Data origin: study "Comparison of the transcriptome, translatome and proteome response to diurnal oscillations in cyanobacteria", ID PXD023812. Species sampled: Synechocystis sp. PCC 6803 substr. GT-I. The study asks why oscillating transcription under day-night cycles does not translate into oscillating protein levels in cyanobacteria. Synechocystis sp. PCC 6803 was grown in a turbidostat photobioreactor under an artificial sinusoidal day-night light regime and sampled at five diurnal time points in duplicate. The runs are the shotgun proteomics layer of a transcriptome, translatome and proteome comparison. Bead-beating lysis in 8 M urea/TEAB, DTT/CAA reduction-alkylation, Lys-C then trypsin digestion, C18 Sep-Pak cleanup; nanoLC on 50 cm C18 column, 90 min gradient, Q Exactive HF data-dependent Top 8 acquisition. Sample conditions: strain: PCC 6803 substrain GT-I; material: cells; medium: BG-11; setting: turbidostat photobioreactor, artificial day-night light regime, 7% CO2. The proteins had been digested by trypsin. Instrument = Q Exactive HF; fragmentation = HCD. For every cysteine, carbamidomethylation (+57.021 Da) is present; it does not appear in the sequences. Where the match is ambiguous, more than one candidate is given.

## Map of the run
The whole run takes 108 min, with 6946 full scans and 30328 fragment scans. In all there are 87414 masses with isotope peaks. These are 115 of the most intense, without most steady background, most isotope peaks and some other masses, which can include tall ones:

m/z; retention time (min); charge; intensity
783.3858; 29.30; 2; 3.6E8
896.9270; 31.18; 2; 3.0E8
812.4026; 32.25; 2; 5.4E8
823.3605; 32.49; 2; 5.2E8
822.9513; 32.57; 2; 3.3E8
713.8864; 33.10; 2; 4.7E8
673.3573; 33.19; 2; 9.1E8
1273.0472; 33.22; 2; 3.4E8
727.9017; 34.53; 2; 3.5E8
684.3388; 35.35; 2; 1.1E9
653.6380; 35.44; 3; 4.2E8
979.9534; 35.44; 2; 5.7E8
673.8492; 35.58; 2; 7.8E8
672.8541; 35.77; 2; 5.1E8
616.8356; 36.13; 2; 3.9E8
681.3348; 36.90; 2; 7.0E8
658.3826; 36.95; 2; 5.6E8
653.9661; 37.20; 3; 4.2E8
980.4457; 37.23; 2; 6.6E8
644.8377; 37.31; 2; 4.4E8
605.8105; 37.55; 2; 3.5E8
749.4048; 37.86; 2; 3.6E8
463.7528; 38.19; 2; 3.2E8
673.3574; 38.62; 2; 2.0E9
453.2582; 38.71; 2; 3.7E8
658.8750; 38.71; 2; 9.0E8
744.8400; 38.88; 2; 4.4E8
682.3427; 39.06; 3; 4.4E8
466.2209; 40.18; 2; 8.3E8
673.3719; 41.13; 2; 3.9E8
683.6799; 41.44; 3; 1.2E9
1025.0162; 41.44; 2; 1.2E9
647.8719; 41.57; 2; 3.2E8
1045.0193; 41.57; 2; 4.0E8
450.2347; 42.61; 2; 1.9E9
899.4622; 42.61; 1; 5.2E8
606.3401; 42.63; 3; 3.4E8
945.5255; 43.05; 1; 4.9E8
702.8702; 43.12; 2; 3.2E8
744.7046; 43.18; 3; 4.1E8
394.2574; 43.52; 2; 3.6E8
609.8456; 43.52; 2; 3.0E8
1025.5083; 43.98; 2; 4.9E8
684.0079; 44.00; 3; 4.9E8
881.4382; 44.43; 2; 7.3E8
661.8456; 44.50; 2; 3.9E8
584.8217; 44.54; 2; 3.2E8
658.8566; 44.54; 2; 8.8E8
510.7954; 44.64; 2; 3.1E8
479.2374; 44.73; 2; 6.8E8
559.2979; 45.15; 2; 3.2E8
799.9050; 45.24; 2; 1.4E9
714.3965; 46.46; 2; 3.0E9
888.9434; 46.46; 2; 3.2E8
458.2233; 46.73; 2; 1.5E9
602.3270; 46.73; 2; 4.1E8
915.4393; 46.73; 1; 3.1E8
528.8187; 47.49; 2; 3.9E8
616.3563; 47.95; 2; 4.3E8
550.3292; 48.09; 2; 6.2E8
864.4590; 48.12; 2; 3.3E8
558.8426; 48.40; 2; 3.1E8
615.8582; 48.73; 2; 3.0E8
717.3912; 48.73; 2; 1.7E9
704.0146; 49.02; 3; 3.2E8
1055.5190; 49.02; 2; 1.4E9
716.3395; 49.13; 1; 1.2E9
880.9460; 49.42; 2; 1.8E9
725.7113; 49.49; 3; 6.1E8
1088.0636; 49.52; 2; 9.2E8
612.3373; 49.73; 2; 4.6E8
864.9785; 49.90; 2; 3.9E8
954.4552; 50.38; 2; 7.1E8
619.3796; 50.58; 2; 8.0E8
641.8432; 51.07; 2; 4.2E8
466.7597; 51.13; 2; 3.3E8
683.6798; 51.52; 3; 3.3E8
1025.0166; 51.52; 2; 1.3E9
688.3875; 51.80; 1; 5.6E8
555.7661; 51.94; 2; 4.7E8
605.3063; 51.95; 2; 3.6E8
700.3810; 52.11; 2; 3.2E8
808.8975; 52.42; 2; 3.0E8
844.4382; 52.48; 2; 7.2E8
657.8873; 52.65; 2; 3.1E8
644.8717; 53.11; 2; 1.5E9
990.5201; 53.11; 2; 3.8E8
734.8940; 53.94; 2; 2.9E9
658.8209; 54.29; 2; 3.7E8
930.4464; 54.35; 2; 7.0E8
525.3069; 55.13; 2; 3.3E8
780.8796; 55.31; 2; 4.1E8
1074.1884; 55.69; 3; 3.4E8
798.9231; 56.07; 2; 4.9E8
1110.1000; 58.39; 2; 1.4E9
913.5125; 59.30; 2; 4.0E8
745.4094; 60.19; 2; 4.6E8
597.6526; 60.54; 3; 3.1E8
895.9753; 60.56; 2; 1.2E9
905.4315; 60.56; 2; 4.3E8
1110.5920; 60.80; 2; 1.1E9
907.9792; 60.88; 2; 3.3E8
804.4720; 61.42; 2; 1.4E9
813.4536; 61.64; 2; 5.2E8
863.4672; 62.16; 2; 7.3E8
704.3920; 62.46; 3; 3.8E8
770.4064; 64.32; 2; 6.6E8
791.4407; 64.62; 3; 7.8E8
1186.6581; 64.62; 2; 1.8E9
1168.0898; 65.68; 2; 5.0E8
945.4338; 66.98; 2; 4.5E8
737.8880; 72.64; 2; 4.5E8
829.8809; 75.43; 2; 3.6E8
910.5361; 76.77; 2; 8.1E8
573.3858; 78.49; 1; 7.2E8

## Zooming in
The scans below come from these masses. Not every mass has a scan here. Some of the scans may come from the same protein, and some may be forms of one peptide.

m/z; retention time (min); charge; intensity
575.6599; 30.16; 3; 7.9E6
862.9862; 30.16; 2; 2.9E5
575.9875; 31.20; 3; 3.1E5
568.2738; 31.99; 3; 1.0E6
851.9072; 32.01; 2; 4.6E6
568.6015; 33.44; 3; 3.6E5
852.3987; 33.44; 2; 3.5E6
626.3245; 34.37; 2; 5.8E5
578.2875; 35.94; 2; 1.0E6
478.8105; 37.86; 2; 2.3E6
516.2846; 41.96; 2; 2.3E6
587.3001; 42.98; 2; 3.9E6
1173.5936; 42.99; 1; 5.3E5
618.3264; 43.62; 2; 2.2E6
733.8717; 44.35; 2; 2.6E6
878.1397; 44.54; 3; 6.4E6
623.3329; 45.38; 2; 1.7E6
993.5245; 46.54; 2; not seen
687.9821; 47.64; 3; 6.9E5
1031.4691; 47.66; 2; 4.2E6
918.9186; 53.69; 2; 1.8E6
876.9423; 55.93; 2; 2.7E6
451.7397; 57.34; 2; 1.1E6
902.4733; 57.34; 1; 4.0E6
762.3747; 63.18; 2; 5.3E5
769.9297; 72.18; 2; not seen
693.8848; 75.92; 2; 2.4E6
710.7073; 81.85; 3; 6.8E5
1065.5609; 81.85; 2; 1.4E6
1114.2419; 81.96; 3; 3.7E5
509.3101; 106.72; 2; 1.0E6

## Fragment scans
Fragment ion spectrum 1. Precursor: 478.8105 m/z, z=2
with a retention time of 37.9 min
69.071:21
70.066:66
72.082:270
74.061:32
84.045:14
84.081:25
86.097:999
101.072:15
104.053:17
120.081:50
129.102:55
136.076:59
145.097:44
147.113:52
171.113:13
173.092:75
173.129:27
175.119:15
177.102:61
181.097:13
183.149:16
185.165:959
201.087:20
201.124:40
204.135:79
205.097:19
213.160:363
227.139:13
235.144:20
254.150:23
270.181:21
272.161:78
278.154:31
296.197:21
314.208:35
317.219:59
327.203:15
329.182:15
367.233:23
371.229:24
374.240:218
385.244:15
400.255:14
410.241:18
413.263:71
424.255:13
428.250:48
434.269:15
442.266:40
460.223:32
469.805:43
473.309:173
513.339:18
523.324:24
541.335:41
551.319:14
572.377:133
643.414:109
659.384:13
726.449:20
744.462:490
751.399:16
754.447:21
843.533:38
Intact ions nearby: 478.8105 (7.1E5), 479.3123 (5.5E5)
First choice: IVTAVVGLGK (99%)
Peak identities: y1 147.11, y2 204.14, y3 317.22, y4 374.24, y5 473.31, y6 572.38, y7 643.41, y8 744.46, y9 843.53, b2 213.16, b3 314.21, b4 385.24, y1-H2O 129.10, y8-H2O 726.45, y9-H2O++ 413.26, b3-H2O 296.20, b4-H2O 367.23, a2 185.17, p-H2O++ 469.81, TA-CO internal 145.10, AV internal 171.11, TA internal 173.09, VT-CO internal 173.13, VT internal 201.12, VTA-H2O internal 254.15, AVV internal 270.18, VTA internal 272.16, AVVG internal 327.20, VTAV internal 371.23, imm. V 72.08, imm. T 74.06, imm. K-NH3 84.08, imm. L/I 86.10

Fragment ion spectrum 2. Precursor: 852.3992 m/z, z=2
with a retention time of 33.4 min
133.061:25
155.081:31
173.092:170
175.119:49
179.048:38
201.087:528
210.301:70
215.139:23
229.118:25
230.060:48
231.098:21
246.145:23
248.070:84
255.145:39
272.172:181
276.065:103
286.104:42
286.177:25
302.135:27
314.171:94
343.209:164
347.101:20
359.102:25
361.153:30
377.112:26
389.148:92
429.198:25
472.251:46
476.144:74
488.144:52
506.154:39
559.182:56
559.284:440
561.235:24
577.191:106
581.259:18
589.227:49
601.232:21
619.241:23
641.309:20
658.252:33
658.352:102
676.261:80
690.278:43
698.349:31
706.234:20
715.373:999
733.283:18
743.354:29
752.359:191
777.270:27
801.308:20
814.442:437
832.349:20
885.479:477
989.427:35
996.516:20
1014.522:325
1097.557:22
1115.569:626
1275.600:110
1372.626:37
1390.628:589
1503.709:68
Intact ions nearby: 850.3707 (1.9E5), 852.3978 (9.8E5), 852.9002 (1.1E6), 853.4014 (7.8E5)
First choice: AEIN[Deamidated]CTEAVGVSEAPR (99%)
Peak identities: y1 175.12, y2 272.17, y3 343.21, y4 472.25, y5 559.28, y6 658.35, y7 715.37, y8 814.44, y9 885.48, y10 1014.52, y11 1115.57, y12 1275.60, y13 1390.63, y14 1503.71, y14++ 752.36, b2 201.09, b3 314.17, b4 429.20, b5 589.23, b6 690.28, b9 989.43, y2-NH3 255.15, y7-NH3 698.35, y10-H2O 996.52, y11-H2O 1097.56, y13-H2O 1372.63, y14-H2O++ 743.35, b7-H2O 801.31, a2 173.09, a3 286.18, a5 561.24, IN[Deamidated] internal 229.12, TE internal 231.10, N[Deamidated]C-CO internal 248.07, N[Deamidated]C internal 276.07, TEA internal 302.14, N[Deamidated]CT-H2O internal 359.10, N[Deamidated]CT internal 377.11, IN[Deamidated]C internal 389.15, N[Deamidated]CTE internal 506.15

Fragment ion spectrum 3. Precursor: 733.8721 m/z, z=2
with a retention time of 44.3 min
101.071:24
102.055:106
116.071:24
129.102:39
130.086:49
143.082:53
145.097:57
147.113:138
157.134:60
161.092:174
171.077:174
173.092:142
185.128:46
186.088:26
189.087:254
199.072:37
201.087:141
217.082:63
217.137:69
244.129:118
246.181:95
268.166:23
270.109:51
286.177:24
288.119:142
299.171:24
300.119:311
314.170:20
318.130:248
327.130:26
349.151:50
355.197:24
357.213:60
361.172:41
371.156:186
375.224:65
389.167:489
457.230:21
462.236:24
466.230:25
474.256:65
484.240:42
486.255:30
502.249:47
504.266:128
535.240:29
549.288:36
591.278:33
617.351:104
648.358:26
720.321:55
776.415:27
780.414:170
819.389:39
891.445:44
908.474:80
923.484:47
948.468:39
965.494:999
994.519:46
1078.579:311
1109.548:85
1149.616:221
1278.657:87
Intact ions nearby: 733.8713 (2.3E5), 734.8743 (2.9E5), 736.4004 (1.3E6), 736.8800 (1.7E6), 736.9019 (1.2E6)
First choice: TSEAIGQYLEEVK (99%)
Peak identities: y1 147.11, y2 246.18, y3 375.22, y4 504.27, y5 617.35, y6 780.41, y7 908.47, y8 965.49, y9 1078.58, y10 1149.62, y11 1278.66, b2 189.09, b3 318.13, b4 389.17, b5 502.25, y1-H2O 129.10, y1-NH3 130.09, y3-H2O 357.21, y4-H2O 486.26, y7-NH3 891.45, y8-NH3 948.47, b2-H2O 171.08, b3-H2O 300.12, b4-H2O 371.16, b5-H2O 484.24, a2 161.09, a4 361.17, a5 474.26, AI-CO internal 157.13, AI internal 185.13, GQ internal 186.09, SE-H2O internal 199.07, EA internal 201.09, SE internal 217.08, SEA-H2O internal 270.11, SEA internal 288.12, IGQ internal 299.17, EAI internal 314.17, GQY internal 349.15, IGQY internal 462.24, YLEE internal 535.24, imm. Q 101.07, imm. E 102.06
Looks chimeric with: TAALDAFQVSDTVK [z=2] - b2 173.09, b3 244.13, y5 549.29, y6 648.36, y7 776.42, y8 923.48, y9 994.52, y10 1109.55

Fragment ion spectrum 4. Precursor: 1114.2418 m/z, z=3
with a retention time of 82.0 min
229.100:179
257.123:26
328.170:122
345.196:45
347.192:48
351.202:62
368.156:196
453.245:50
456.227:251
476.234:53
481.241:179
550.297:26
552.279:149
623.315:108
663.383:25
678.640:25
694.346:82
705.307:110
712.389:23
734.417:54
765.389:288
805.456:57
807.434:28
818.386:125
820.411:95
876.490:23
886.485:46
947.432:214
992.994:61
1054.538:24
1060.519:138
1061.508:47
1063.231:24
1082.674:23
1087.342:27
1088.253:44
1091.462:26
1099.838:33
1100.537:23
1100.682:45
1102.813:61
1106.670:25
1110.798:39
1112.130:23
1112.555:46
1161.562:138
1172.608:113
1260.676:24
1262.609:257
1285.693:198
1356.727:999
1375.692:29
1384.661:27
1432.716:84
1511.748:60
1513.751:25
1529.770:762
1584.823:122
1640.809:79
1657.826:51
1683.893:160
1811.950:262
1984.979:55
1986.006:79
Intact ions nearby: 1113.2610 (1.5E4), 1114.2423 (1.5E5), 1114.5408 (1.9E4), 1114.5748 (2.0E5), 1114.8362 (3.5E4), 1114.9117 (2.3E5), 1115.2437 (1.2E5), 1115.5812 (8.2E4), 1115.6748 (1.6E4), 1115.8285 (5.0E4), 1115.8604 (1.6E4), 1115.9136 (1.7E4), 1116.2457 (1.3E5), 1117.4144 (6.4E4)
First choice: [Gln->pyro-Glu]-QAGQLAAALLDHLAPMVQPGITTLELNDEAEK (99%)
Peak identities: y3 347.19, y4 476.23, y6 705.31, y7 818.39, y8 947.43, y9 1060.52, y10 1161.56, y11 1262.61, y12 1375.69, y13 1432.72, y14 1529.77, y14++ 765.39, y15 1657.83, y18 1984.98, y18++ 992.99, b4 368.16, b5 481.24, b6 552.28, b7 623.32, b8 694.35, b9 807.43, b12 1172.61, b13 1285.69, b14 1356.73, b16 1584.82, b17 1683.89, b18 1811.95, y14-H2O 1511.75, y15-NH3 1640.81, y15-H2O++ 820.41, a5 453.25, PM internal 229.10, AGQ internal 257.12, PMV internal 328.17, PMVQ internal 456.23

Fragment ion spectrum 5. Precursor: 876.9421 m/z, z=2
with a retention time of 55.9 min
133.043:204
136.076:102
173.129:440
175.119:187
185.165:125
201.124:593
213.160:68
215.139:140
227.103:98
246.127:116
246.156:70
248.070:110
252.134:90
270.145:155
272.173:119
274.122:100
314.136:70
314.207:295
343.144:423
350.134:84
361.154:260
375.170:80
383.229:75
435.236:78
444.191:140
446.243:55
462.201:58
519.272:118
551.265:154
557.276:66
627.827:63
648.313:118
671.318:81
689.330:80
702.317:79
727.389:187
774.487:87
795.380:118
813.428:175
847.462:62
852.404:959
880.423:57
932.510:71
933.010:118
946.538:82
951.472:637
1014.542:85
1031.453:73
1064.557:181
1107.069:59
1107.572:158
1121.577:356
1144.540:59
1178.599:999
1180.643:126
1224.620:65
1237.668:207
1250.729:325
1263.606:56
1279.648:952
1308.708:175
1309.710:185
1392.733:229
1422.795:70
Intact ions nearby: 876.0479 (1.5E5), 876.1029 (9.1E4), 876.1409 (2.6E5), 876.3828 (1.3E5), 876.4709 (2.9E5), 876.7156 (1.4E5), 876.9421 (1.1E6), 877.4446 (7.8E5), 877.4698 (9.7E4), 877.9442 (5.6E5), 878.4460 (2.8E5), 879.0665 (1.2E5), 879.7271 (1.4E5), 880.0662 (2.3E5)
First choice: ISCLTGGLVGFECLAR (99%)
Peak identities: y1 175.12, y2 246.16, y4 519.27, y5 648.31, y6 795.38, y7 852.40, y8 951.47, y9 1064.56, y10 1121.58, y11 1178.60, y12 1279.65, y13 1392.73, b2 201.12, b3 361.15, b7 689.33, b3-H2O 343.14, b5-H2O 557.28, b7-H2O 671.32, a2 173.13, LV-CO internal 185.17, LV internal 213.16, LT internal 215.14, CL-CO internal 246.13, SC internal 248.07, CL internal 274.12, CLT internal 375.17, SCLT internal 462.20, imm. C(cam) 133.04
Looks chimeric with: TVLVGEYLGNSAIAGPHGDLLLYPR [z=3] - y2 272.17, b3 314.21, y3 435.24, y6 774.49, b9 932.51, y8 946.54, y10 1180.64, y11 1237.67, y12 1308.71

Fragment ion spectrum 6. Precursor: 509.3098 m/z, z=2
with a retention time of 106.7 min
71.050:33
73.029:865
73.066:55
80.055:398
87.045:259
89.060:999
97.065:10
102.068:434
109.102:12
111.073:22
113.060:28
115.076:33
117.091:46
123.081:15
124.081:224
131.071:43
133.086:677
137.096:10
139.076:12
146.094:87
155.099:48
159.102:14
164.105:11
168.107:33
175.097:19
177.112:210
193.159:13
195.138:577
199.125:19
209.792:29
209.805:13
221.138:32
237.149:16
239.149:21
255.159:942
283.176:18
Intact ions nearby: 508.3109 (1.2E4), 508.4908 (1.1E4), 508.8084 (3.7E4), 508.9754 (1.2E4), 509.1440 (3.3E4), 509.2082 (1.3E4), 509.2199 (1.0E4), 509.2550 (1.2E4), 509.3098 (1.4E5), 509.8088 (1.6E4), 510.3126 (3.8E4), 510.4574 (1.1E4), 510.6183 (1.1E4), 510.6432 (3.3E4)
First choice: no reliable match

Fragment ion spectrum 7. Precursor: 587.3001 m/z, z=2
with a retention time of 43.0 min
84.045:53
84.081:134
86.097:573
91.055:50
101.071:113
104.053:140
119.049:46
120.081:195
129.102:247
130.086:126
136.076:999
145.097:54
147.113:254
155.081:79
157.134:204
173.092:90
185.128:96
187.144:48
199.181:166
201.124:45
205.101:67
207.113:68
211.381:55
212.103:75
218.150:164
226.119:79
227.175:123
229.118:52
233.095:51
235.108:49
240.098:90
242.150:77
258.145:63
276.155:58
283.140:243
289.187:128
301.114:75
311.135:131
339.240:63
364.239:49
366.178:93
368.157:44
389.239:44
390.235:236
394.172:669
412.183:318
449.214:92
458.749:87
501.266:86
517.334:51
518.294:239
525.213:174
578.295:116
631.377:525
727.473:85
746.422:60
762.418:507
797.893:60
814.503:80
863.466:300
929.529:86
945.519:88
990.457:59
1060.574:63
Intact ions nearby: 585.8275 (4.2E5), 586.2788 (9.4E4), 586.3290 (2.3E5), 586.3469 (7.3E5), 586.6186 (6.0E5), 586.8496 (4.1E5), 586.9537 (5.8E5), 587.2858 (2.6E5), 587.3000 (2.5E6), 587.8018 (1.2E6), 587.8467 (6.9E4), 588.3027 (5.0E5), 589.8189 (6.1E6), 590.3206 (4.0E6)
First choice: [Gln->pyro-Glu]-QGAATMLQTAAK (99%)
Peak identities: y1 147.11, y2 218.15, y3 289.19, y4 390.24, y5 518.29, y6 631.38, y7 762.42, y8 863.47, b3 240.10, b4 311.14, b5 412.18, y1-H2O 129.10, y1-NH3 130.09, y2-NH3 201.12, y5-NH3 501.27, y9-H2O++ 458.75, b5-H2O 394.17, b6-H2O 525.21, a1 84.05, a3 212.10, a4 283.14, p-H2O++ 578.30, AT-CO internal 145.10, AT-H2O internal 155.08, AT internal 173.09, TM-CO internal 205.10, TM internal 233.10, LQ internal 242.15, imm. K-NH3 84.08, imm. L/I 86.10, imm. Q 101.07, imm. M 104.05

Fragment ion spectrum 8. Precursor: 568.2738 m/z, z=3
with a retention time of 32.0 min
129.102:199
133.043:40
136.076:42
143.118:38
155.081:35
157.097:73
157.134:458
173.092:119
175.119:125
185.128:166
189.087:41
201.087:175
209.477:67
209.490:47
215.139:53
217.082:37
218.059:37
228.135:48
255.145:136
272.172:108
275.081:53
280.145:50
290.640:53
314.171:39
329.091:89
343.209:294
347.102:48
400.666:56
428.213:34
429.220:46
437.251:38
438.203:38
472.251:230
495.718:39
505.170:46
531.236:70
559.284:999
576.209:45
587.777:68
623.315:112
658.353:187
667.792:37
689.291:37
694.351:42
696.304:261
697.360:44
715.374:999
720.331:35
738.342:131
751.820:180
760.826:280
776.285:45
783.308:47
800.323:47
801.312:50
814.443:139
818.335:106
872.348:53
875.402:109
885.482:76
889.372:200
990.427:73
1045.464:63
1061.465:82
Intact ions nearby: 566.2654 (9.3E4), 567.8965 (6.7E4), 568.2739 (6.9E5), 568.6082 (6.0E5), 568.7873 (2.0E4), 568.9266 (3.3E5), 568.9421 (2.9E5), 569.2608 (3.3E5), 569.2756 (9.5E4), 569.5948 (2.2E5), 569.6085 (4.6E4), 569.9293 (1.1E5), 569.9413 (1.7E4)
Against scan 2, this peptide measures about 0.98 Da lighter. Shared peaks include scan 2's y2, y3, y4, y5, y6, y7, y8 and y9. Moved by the same mass: that scan's b4 to 428.21, b6 to 689.29.
First choice: AEINCTEAVGVSEAPR (99%)
Peak identities: y1 175.12, y2 272.17, y3 343.21, y4 472.25, y5 559.28, y5++ 280.15, y6 658.35, y7 715.37, y8 814.44, y9 885.48, b2 201.09, b3 314.17, b4 428.21, b6 689.29, b7 818.34, b8 889.37, b10 1045.46, y2-NH3 255.15, y7-H2O 697.36, b7-H2O 800.32, b7-NH3 801.31, b8-NH3 872.35, a2 173.09, VG-CO internal 129.10, VG internal 157.10, SE-CO internal 189.09, SE internal 217.08, IN internal 228.14, NC internal 275.08, NCTE internal 505.17, imm. C(cam) 133.04

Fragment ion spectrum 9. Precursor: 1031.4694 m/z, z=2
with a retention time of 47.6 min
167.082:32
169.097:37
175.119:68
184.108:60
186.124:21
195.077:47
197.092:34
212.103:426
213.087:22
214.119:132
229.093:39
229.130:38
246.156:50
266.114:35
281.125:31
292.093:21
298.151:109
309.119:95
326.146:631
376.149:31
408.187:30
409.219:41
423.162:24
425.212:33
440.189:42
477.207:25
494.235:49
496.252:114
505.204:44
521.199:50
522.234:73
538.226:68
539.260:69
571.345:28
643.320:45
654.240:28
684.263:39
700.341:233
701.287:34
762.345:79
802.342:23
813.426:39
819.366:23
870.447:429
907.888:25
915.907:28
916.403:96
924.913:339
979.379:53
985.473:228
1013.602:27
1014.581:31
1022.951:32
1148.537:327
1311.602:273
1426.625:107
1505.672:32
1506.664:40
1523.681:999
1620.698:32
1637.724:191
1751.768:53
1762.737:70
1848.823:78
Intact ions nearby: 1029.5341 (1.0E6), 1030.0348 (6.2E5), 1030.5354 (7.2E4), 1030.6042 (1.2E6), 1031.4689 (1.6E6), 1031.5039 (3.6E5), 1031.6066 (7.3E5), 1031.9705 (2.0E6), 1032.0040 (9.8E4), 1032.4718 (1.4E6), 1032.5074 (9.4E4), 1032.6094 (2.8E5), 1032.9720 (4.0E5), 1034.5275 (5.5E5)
First choice: VNPNNPDYYDGLGFSYAR (99%)
Peak identities: y1 175.12, y2 246.16, y3 409.22, y4 496.25, y5 643.32, y6 700.34, y7 813.43, y8 870.45, y9 985.47, y10 1148.54, y11 1311.60, y12 1426.63, y13 1523.68, y13++ 762.35, y14 1637.72, y14++ 819.37, y15 1751.77, y16 1848.82, y16++ 924.91, b2 214.12, b4 425.21, b5 539.26, y2-NH3 229.13, y13-H2O 1505.67, y13-NH3 1506.66, y14-NH3 1620.70, y16-H2O++ 915.91, y16-NH3++ 916.40, b2-NH3 197.09, b4-NH3 408.19, b5-NH3 522.23, a2 186.12, p-NH3++ 1022.95, NP-CO internal 184.11, NP internal 212.10, PD internal 213.09, NN internal 229.09, NPN internal 326.15, PDY internal 376.15, NPNN internal 440.19, PNNPD internal 538.23, PDYYD internal 654.24, PNNPDY internal 701.29

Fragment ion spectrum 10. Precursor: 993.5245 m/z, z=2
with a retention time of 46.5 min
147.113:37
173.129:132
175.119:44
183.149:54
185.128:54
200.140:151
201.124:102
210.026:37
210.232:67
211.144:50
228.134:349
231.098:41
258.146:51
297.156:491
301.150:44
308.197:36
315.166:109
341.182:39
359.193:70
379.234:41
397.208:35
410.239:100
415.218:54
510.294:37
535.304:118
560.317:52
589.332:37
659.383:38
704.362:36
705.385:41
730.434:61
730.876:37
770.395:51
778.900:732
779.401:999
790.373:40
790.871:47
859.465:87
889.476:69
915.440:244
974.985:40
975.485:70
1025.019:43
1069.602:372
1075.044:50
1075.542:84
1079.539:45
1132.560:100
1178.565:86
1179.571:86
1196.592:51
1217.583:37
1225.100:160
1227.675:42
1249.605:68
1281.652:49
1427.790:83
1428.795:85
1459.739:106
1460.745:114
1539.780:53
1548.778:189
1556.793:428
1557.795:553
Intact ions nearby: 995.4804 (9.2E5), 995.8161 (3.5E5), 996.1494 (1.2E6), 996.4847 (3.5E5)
First choice: NLSLPPLASSDSNVNQSIK isolated at M+2 (99%)
Peak identities: y1 147.11, y5 589.33, y8 889.48, y11 1178.57, y12 1249.61, y14 1459.74, y15 1556.79, y15++ 778.90, b2 228.13, b3 315.17, b3-H2O 297.16, b4-H2O 410.24, a2 200.14, SNV internal 301.15, LPP internal 308.20, LASS internal 359.19, PPLA internal 379.23, y15++ isotope 779.40, y11 isotope 1179.57, y14 isotope 1460.75, y15 isotope 1557.80

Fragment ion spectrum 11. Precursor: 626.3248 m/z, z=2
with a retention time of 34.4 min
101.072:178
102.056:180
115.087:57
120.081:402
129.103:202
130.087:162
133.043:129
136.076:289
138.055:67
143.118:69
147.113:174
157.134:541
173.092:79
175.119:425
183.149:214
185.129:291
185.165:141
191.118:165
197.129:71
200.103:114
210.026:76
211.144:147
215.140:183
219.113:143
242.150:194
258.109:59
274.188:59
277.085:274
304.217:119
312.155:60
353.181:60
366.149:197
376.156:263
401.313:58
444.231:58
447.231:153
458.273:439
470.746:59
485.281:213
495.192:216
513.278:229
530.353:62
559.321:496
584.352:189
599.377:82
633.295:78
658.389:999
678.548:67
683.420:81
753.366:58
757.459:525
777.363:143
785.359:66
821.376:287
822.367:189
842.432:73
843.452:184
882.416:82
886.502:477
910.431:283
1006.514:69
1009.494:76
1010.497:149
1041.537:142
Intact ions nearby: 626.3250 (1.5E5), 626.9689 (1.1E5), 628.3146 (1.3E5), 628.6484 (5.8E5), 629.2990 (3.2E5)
First choice: FAM[Oxidation]EVVTPSVR (99%)
Peak identities: y1 175.12, y2 274.19, y4 458.27, y5 559.32, y6 658.39, y7 757.46, y8 886.50, b2 219.11, b3 366.15, b4 495.19, a2 191.12, M[Oxidation]EV internal 376.16, imm. E 102.06, imm. F 120.08

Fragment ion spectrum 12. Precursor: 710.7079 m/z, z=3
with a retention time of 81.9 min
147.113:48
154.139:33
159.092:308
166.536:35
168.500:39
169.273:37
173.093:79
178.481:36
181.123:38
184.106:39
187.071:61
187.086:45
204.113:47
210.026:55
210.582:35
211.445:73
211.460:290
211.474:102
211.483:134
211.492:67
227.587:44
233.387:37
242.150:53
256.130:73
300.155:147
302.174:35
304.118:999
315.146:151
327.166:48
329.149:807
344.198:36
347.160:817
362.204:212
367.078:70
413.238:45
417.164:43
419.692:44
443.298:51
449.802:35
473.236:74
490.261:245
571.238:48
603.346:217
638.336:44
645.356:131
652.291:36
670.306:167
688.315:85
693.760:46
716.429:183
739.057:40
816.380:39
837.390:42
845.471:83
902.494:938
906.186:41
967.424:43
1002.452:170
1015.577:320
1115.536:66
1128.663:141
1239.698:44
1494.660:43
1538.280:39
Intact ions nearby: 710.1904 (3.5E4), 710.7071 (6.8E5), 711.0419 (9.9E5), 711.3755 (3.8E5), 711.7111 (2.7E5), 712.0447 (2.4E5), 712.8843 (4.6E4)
First choice: ATTADEVWQLLGELIQSQK (99%)
Peak identities: y1 147.11, y3 362.20, y4 490.26, y5 603.35, y5++ 302.17, y6 716.43, y7 845.47, y8 902.49, y9 1015.58, y10 1128.66, b2 173.09, b7 688.32, b9 1002.45, b10 1115.54, y4-NH3 473.24, y11-NH3 1239.70, b3-H2O 256.13, b4-H2O 327.17, b6-H2O 571.24, b7-H2O 670.31, AD internal 187.07, QL internal 242.15, LGE internal 300.16, WQ internal 315.15, LLGE internal 413.24, TADE internal 417.16, imm. W 159.09

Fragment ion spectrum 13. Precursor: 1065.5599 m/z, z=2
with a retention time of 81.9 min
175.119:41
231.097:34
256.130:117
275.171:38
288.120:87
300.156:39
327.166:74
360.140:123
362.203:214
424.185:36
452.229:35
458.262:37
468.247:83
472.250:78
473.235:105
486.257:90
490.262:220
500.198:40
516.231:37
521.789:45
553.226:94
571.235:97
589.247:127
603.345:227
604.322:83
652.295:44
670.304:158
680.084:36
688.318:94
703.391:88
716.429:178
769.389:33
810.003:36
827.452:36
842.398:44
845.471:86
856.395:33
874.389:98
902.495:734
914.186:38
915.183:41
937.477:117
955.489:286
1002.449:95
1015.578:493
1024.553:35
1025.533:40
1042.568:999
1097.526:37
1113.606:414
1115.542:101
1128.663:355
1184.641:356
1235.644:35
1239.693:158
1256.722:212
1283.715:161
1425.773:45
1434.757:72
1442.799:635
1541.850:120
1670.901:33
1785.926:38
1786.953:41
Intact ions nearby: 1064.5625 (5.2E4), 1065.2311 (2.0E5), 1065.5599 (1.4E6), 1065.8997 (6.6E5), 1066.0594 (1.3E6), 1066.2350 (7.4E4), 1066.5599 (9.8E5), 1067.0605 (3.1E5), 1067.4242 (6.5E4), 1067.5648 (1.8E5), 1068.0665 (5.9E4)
The same neutral mass as scan 12, in a different charge state and at about the same time. Recurring here: that scan's y3, y4, y5, y6, y7, y8, y9 and y10.
First choice: ATTADEVWQLLGELIQSQK (99%)
Peak identities: y2 275.17, y3 362.20, y4 490.26, y5 603.35, y6 716.43, y7 845.47, y8 902.50, y9 1015.58, y10 1128.66, y11 1256.72, y12 1442.80, y14 1670.90, y15 1785.93, b6 589.25, b7 688.32, b8 874.39, b9 1002.45, b10 1115.54, y4-H2O 472.25, y4-NH3 473.24, y11-NH3 1239.69, y12-NH3 1425.77, b3-H2O 256.13, b4-H2O 327.17, b6-H2O 571.24, b7-H2O 670.30, b10-H2O 1097.53, TAD internal 288.12, LGE internal 300.16

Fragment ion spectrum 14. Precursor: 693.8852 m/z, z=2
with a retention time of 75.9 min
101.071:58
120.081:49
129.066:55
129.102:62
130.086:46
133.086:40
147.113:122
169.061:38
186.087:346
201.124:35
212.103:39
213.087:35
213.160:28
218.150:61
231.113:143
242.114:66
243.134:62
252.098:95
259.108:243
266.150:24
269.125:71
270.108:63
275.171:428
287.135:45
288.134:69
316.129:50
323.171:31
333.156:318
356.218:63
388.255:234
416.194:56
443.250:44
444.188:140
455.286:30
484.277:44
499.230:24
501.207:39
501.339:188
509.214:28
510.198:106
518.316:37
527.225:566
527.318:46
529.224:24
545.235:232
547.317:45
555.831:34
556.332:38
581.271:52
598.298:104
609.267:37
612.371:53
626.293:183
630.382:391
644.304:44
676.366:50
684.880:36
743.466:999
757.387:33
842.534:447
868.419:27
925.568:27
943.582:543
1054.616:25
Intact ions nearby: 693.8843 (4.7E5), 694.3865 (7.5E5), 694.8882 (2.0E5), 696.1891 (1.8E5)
First choice: [Gln->pyro-Glu]-QFGQTVIELLGAK (99%)
Peak identities: y1 147.11, y2 218.15, y3 275.17, y4 388.26, y5 501.34, y6 630.38, y7 743.47, y8 842.53, y9 943.58, b2 259.11, b3 316.13, b4 444.19, b5 545.24, b6 644.30, b7 757.39, y1-H2O 129.10, y1-NH3 130.09, y2-NH3 201.12, y6-H2O 612.37, y9-H2O 925.57, y10-NH3 1054.62, y10-H2O++ 527.32, y11-H2O++ 555.83, b5-H2O 527.23, b6-H2O 626.29, b8-H2O 868.42, a2 231.11, a3 288.13, a4 416.19, p-H2O++ 684.88, GA internal 129.07, GQ internal 186.09, VI internal 213.16, IE internal 243.13, GQT-H2O internal 269.13, GQT internal 287.14, FGQ internal 333.16, IEL internal 356.22, TVIE internal 443.25, VIEL internal 455.29, imm. Q 101.07, imm. F 120.08, y11-H2O++ isotope 556.33

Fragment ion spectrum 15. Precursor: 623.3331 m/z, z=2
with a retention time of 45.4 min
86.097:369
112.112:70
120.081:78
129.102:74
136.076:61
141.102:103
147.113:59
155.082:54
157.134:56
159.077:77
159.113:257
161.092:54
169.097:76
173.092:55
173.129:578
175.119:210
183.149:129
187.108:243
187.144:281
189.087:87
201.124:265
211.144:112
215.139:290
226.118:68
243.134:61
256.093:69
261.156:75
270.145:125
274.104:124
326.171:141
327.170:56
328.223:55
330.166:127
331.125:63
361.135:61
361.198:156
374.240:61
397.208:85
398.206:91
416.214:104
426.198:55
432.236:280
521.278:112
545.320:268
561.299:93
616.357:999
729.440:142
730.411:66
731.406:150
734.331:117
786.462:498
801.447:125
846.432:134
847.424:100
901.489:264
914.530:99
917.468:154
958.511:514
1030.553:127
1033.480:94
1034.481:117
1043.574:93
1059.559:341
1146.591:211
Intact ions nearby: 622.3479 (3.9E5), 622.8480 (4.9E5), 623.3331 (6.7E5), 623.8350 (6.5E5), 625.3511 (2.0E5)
First choice: VSTGDGIALAWR (99%)
Peak identities: y1 175.12, y2 361.20, y3 432.24, y4 545.32, y5 616.36, y6 729.44, y7 786.46, y8 901.49, y9 958.51, y10 1059.56, y11 1146.59, b2 187.11, y10-H2O++ 521.28, b2-H2O 169.10, b3-H2O 270.15, b4-H2O 327.17, a2 159.11, TG internal 159.08, ST-CO internal 161.09, ST internal 189.09, TGD-H2O internal 256.09, TGD internal 274.10, TGDG internal 331.13, STGD internal 361.14, imm. L/I 86.10

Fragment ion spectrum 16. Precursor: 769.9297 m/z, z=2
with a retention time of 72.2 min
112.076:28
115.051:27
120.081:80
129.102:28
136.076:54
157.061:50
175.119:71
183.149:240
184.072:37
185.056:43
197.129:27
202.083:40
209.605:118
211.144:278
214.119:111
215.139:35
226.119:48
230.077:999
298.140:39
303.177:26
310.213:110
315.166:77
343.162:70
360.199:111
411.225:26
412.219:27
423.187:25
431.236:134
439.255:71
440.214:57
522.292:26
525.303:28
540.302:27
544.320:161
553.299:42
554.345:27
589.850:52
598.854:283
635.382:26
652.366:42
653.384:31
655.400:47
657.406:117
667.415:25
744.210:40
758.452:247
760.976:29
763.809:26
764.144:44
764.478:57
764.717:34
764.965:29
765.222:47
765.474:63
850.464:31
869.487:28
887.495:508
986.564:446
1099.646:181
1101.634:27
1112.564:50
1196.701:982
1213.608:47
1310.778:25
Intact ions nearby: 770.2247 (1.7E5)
First choice: NN[Deamidated]LPLVETLLAGGAR (75%) / N[Deamidated]NLPLVETLLAGGAR (20%)
These differ only in where the modification sits.
Peak identities, assuming the first: y1 175.12, y3 303.18, y4 360.20, y5 431.24, y6 544.32, y7 657.41, y8 758.45, y9 887.50, y10 986.56, y11 1099.65, y12 1196.70, y12++ 598.85, y13++ 655.40, b2 230.08, b3 343.16, b4 440.21, b5 553.30, b6 652.37, y9-H2O 869.49, y12-H2O++ 589.85, b4-NH3 423.19, a2 202.08, a3 315.17, a4 412.22, a5 525.30, GG internal 115.05, LP-CO internal 183.15, TL-H2O internal 197.13, LP internal 211.14, TL internal 215.14, PLV internal 310.21, N[Deamidated]LPL internal 439.26, PLVET internal 540.30, PLVETL internal 653.38

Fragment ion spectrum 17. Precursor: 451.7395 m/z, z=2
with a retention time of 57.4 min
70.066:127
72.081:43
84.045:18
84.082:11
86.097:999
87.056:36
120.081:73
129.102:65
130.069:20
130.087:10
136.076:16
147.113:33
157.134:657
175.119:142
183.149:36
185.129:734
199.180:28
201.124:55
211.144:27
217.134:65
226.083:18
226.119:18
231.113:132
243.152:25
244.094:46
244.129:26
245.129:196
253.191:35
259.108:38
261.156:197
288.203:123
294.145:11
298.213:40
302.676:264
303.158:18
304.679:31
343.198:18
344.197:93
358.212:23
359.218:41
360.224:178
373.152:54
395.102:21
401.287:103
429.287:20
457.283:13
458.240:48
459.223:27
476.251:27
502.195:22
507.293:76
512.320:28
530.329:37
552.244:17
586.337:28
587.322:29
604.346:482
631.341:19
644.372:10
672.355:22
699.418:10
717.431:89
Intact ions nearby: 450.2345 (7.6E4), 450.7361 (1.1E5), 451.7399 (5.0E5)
First choice: [Gln->pyro-Glu]-QFNELLR (99%)
Peak identities: y1 175.12, y2 288.20, y3 401.29, y4 530.33, y5 644.37, b2 259.11, b3 373.15, b4 502.20, y4-H2O 512.32, a1 84.05, a2 231.11, imm. L/I 86.10, imm. N 87.06, imm. F 120.08

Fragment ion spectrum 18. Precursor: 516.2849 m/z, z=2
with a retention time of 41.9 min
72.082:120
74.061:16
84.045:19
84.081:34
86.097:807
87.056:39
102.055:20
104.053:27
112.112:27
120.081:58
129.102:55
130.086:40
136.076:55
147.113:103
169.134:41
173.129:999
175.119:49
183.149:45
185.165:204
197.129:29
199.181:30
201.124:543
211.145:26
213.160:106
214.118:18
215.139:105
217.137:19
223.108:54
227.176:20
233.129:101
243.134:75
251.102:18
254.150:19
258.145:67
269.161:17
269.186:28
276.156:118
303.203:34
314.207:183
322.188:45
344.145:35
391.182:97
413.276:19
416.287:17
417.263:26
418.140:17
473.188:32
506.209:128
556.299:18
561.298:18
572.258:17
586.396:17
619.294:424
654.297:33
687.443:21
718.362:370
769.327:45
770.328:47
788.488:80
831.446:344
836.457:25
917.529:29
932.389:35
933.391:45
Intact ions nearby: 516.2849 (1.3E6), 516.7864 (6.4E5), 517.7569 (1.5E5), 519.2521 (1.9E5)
First choice: SLLVLDDEK (99%)
Peak identities: y1 147.11, y2 276.16, y3 391.18, y4 506.21, y5 619.29, y6 718.36, y7 831.45, b2 201.12, b3 314.21, b4 413.28, y1-H2O 129.10, y1-NH3 130.09, y2-H2O 258.15, a2 173.13, LV-CO internal 185.17, LL-CO internal 199.18, LV internal 213.16, LL internal 227.18, LDD internal 344.15, LDDE internal 473.19, imm. V 72.08, imm. E-H2O 84.05, imm. K-NH3 84.08, imm. L/I 86.10, imm. E 102.06

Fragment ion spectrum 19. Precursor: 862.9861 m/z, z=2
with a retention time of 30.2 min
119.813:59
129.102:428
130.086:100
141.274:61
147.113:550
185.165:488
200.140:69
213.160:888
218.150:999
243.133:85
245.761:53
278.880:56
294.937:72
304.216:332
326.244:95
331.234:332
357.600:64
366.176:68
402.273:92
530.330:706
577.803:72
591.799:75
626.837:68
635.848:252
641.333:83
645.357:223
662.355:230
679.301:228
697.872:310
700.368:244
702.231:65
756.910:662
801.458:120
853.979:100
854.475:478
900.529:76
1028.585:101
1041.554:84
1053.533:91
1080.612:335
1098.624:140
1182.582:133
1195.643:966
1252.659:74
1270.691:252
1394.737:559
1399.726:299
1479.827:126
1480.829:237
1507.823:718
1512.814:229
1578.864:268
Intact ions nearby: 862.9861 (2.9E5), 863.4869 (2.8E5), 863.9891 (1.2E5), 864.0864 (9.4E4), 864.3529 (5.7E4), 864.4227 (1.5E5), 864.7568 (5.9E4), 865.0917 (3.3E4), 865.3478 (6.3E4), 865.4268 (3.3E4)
First choice: IVIENQQVRN[Deamidated]GAAIAK (99%)
Peak identities: y1 147.11, y2 218.15, y3 331.23, y4 402.27, y6 530.33, y7 645.36, y8 801.46, y9 900.53, y10 1028.59, y12 1270.69, y12++ 635.85, y13 1399.73, y13++ 700.37, y14 1512.81, y14++ 756.91, b2 213.16, b3 326.24, b9 1080.61, b10 1195.64, b11 1252.66, b11++ 626.84, b12++ 662.36, b13 1394.74, b13++ 697.87, b14 1507.82, b15 1578.86, y1-H2O 129.10, y1-NH3 130.09, y2-H2O 200.14, a2 185.17, a14 1479.83, p-H2O++ 853.98, p-NH3++ 854.48, IE internal 243.13

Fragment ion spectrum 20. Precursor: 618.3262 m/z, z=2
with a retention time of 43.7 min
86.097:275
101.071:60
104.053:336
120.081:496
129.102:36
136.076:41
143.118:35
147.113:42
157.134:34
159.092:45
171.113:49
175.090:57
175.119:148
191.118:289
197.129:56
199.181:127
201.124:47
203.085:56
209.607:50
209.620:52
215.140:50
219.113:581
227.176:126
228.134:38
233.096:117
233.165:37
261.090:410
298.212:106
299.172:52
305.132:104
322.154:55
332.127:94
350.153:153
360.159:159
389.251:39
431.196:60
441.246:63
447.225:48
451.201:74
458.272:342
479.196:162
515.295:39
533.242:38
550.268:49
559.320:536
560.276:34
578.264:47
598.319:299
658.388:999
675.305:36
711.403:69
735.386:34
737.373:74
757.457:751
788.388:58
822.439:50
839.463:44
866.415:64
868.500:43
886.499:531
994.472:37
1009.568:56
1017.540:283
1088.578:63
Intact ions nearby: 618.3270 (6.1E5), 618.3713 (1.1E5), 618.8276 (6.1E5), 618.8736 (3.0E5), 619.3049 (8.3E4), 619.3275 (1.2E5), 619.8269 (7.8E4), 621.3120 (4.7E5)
Against scan 11, the neutral mass is about 16.00 Da lighter. The peaks in common include scan 11's b2, y1, y4, y5, y6, y7 and y8. Shifted by that mass: that scan's b3 to 350.15, b4 to 479.20.
First choice: FAMEVVTPSVR (99%)
Peak identities: y1 175.12, y4 458.27, y5 559.32, y6 658.39, y7 757.46, y8 886.50, y9 1017.54, y10 1088.58, b2 219.11, b3 350.15, b4 479.20, b5 578.26, y4-NH3 441.25, a2 191.12, a4 451.20, a5 550.27, AM-CO internal 175.09, VT internal 201.12, AM internal 203.09, ME-CO internal 233.10, ME internal 261.09, AME internal 332.13, MEV internal 360.16, AMEV internal 431.20, imm. M 104.05, imm. F 120.08

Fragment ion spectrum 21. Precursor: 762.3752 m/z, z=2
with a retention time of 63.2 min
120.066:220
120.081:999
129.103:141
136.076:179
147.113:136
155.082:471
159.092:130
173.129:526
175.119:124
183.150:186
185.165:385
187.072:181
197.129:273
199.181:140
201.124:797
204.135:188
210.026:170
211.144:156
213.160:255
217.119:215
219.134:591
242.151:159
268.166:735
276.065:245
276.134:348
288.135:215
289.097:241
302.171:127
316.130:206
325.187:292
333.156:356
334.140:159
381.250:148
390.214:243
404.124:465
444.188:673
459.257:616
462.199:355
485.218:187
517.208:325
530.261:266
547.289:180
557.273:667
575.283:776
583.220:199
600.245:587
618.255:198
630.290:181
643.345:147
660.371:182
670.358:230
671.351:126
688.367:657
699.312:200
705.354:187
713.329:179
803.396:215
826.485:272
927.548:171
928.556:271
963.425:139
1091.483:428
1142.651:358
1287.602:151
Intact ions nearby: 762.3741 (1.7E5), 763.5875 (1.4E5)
First choice: EGFQLIDCQLTVT (99%)
Peak identities: y1 120.07, y2 219.13, b2 187.07, b3 334.14, b4 462.20, b5 575.28, b6 688.37, b7 803.40, b8 963.43, b9 1091.48, y2-H2O 201.12, y3-H2O 302.17, b3-H2O 316.13, b4-H2O 444.19, b5-H2O 557.27, b6-H2O 670.36, b11-H2O 1287.60, a5 547.29, a6 660.37, GFQ internal 333.16, DCQ internal 404.12, IDCQ internal 517.21, imm. F 120.08

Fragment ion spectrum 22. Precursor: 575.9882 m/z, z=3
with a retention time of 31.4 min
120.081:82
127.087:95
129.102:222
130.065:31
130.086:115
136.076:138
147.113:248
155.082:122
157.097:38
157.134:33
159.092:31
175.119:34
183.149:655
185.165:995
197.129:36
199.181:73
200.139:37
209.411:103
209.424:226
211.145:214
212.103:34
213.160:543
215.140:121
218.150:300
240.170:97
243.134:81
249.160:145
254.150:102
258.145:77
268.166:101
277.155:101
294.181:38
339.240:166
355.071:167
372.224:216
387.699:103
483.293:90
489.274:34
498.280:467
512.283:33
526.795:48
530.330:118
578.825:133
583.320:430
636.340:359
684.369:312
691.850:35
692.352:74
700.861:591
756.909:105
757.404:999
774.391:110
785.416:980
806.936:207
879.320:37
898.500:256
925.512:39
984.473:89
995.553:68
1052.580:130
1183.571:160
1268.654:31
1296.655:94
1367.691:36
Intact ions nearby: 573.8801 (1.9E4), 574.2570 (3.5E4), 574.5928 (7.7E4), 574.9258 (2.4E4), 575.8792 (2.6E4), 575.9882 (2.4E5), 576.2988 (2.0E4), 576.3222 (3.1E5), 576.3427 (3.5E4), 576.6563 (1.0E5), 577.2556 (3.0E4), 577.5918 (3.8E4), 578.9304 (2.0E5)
Relative to scan 19, the neutral mass is about 0.99 Da heavier. Recurring here: scan 19's b2, y1, y2 and y6. Moved by the same mass, divided by the ion's charge: that scan's y12++ to 636.34, y13++ to 700.86, y14++ to 757.40.
First choice: IVIEN[Deamidated]QQVRN[Deamidated]GAAIAK (95%)
Peak identities: y1 147.11, y2 218.15, y6 530.33, y11++ 578.83, y12++ 636.34, y13++ 700.86, y14++ 757.40, y15++ 806.94, b2 213.16, y1-H2O 129.10, y1-NH3 130.09, y2-H2O 200.14, y13-H2O++ 691.85, y13-NH3++ 692.35, a2 185.17

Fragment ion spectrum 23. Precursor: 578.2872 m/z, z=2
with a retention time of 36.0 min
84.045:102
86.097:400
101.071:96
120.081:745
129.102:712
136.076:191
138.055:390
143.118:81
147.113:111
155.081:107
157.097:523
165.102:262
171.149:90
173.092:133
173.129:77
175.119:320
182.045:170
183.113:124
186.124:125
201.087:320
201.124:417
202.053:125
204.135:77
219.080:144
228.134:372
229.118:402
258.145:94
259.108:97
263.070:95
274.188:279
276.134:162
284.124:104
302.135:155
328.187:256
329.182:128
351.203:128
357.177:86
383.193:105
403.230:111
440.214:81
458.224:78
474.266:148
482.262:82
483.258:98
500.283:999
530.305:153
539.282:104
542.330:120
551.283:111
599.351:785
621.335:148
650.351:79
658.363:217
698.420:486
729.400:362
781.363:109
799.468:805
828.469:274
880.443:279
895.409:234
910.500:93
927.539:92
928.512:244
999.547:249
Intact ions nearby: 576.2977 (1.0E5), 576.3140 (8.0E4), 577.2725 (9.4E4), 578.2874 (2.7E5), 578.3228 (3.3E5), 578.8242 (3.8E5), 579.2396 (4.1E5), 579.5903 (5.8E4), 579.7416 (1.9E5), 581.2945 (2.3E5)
First choice: FQTEVAEFGK (90%)
Peak identities: y1 147.11, y2 204.14, y3 351.20, y5 551.28, y6 650.35, y8 880.44, b2 276.13, y1-H2O 129.10, y2-H2O 186.12, b2-NH3 259.11, imm. E-H2O 84.05, imm. Q 101.07, imm. F 120.08
Looks chimeric with: GVAETVVPEVR [z=2] - b2 157.10, y1 175.12, b3 228.13, y2 274.19, b4 357.18, y3 403.23, b5 458.22, y4 500.28, y5 599.35, y6 698.42, y7 799.47, y8 928.51, y9 999.55

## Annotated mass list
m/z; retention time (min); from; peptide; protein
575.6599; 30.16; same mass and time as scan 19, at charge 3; IVIENQQVRN[Deamidated]GAAIAK; sll0103
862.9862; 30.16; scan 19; IVIENQQVRN[Deamidated]GAAIAK; sll0103
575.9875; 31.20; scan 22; IVIEN[Deamidated]QQVRN[Deamidated]GAAIAK; sll0103
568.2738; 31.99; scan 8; AEINCTEAVGVSEAPR; hoxH
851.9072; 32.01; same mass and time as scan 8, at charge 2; AEINCTEAVGVSEAPR; hoxH
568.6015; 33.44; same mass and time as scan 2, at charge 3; AEIN[Deamidated]CTEAVGVSEAPR; hoxH
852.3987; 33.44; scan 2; AEIN[Deamidated]CTEAVGVSEAPR; hoxH
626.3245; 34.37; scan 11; FAM[Oxidation]EVVTPSVR; Slr0634 protein (Q55711)
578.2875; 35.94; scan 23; FQTEVAEFGK; hoxH
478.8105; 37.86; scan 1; IVTAVVGLGK; Slr6110 protein (Q6YRP4)
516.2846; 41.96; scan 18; SLLVLDDEK; Slr6110 protein (Q6YRP4)
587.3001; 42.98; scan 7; [Gln->pyro-Glu]-QGAATMLQTAAK; sll0103
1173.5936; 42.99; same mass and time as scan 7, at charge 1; [Gln->pyro-Glu]-QGAATMLQTAAK; sll0103
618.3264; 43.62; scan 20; FAMEVVTPSVR; Slr0634 protein (Q55711)
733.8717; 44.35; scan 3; TSEAIGQYLEEVK; rfbB
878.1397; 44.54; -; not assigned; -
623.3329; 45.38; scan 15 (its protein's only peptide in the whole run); VSTGDGIALAWR; nadB (rests on one peptide)
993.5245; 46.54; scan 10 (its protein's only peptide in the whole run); NLSLPPLASSDSNVNQSIK isolated at M+2; nadB (rests on one peptide)
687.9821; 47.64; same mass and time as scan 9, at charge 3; VNPNNPDYYDGLGFSYAR; Slr2048 protein (P73091)
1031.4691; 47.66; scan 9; VNPNNPDYYDGLGFSYAR; Slr2048 protein (P73091)
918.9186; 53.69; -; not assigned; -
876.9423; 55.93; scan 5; ISCLTGGLVGFECLAR; Slr6110 protein (Q6YRP4)
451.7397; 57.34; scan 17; [Gln->pyro-Glu]-QFNELLR; Slr2048 protein (P73091)
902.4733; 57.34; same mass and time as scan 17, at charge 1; [Gln->pyro-Glu]-QFNELLR; Slr2048 protein (P73091)
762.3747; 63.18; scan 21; EGFQLIDCQLTVT; fur
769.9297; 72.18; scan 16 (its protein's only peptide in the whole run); NN[Deamidated]LPLVETLLAGGAR (site uncertain); ank (rests on one peptide)
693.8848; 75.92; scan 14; [Gln->pyro-Glu]-QFGQTVIELLGAK; hoxH
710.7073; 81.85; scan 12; ATTADEVWQLLGELIQSQK; Slr0634 protein (Q55711)
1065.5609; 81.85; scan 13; ATTADEVWQLLGELIQSQK; Slr0634 protein (Q55711)
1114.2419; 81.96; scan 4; [Gln->pyro-Glu]-QAGQLAAALLDHLAPMVQPGITTLELNDEAEK; slr0918
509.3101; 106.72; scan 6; not assigned; -

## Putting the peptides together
- Scans 1, 5 and 18: 3 peptides of Slr6110 protein (slr6110, Q6YRP4). These scans cover residues 26-34, 181-196 and 350-359 of its 416 residues.
- Scans 2, 8, 14 and 23: 3 peptides of Hydrogenase large subunit (hoxH, P74018). These scans cover residues 149-161, 210-219 and 362-377 of its 474 residues.
- Scans 7, 19 and 22: 2 peptides of Uncharacterized protein sll0103 (sll0103, Q55874). These scans cover residues 90-105 and 357-368 of its 420 residues.
- Scans 9 and 17: 2 peptides of Slr2048 protein (slr2048, P73091). These scans cover residues 73-79 and 137-154 of its 398 residues.
- Scans 10 and 15: 2 peptides of L-aspartate oxidase (nadB, P74562). These scans cover residues 204-215 and 393-411 of its 553 residues.
- Scans 11, 12, 13 and 20: 2 peptides of Slr0634 protein (slr0634, Q55711). These scans cover residues 2-20 and 78-88 of its 192 residues.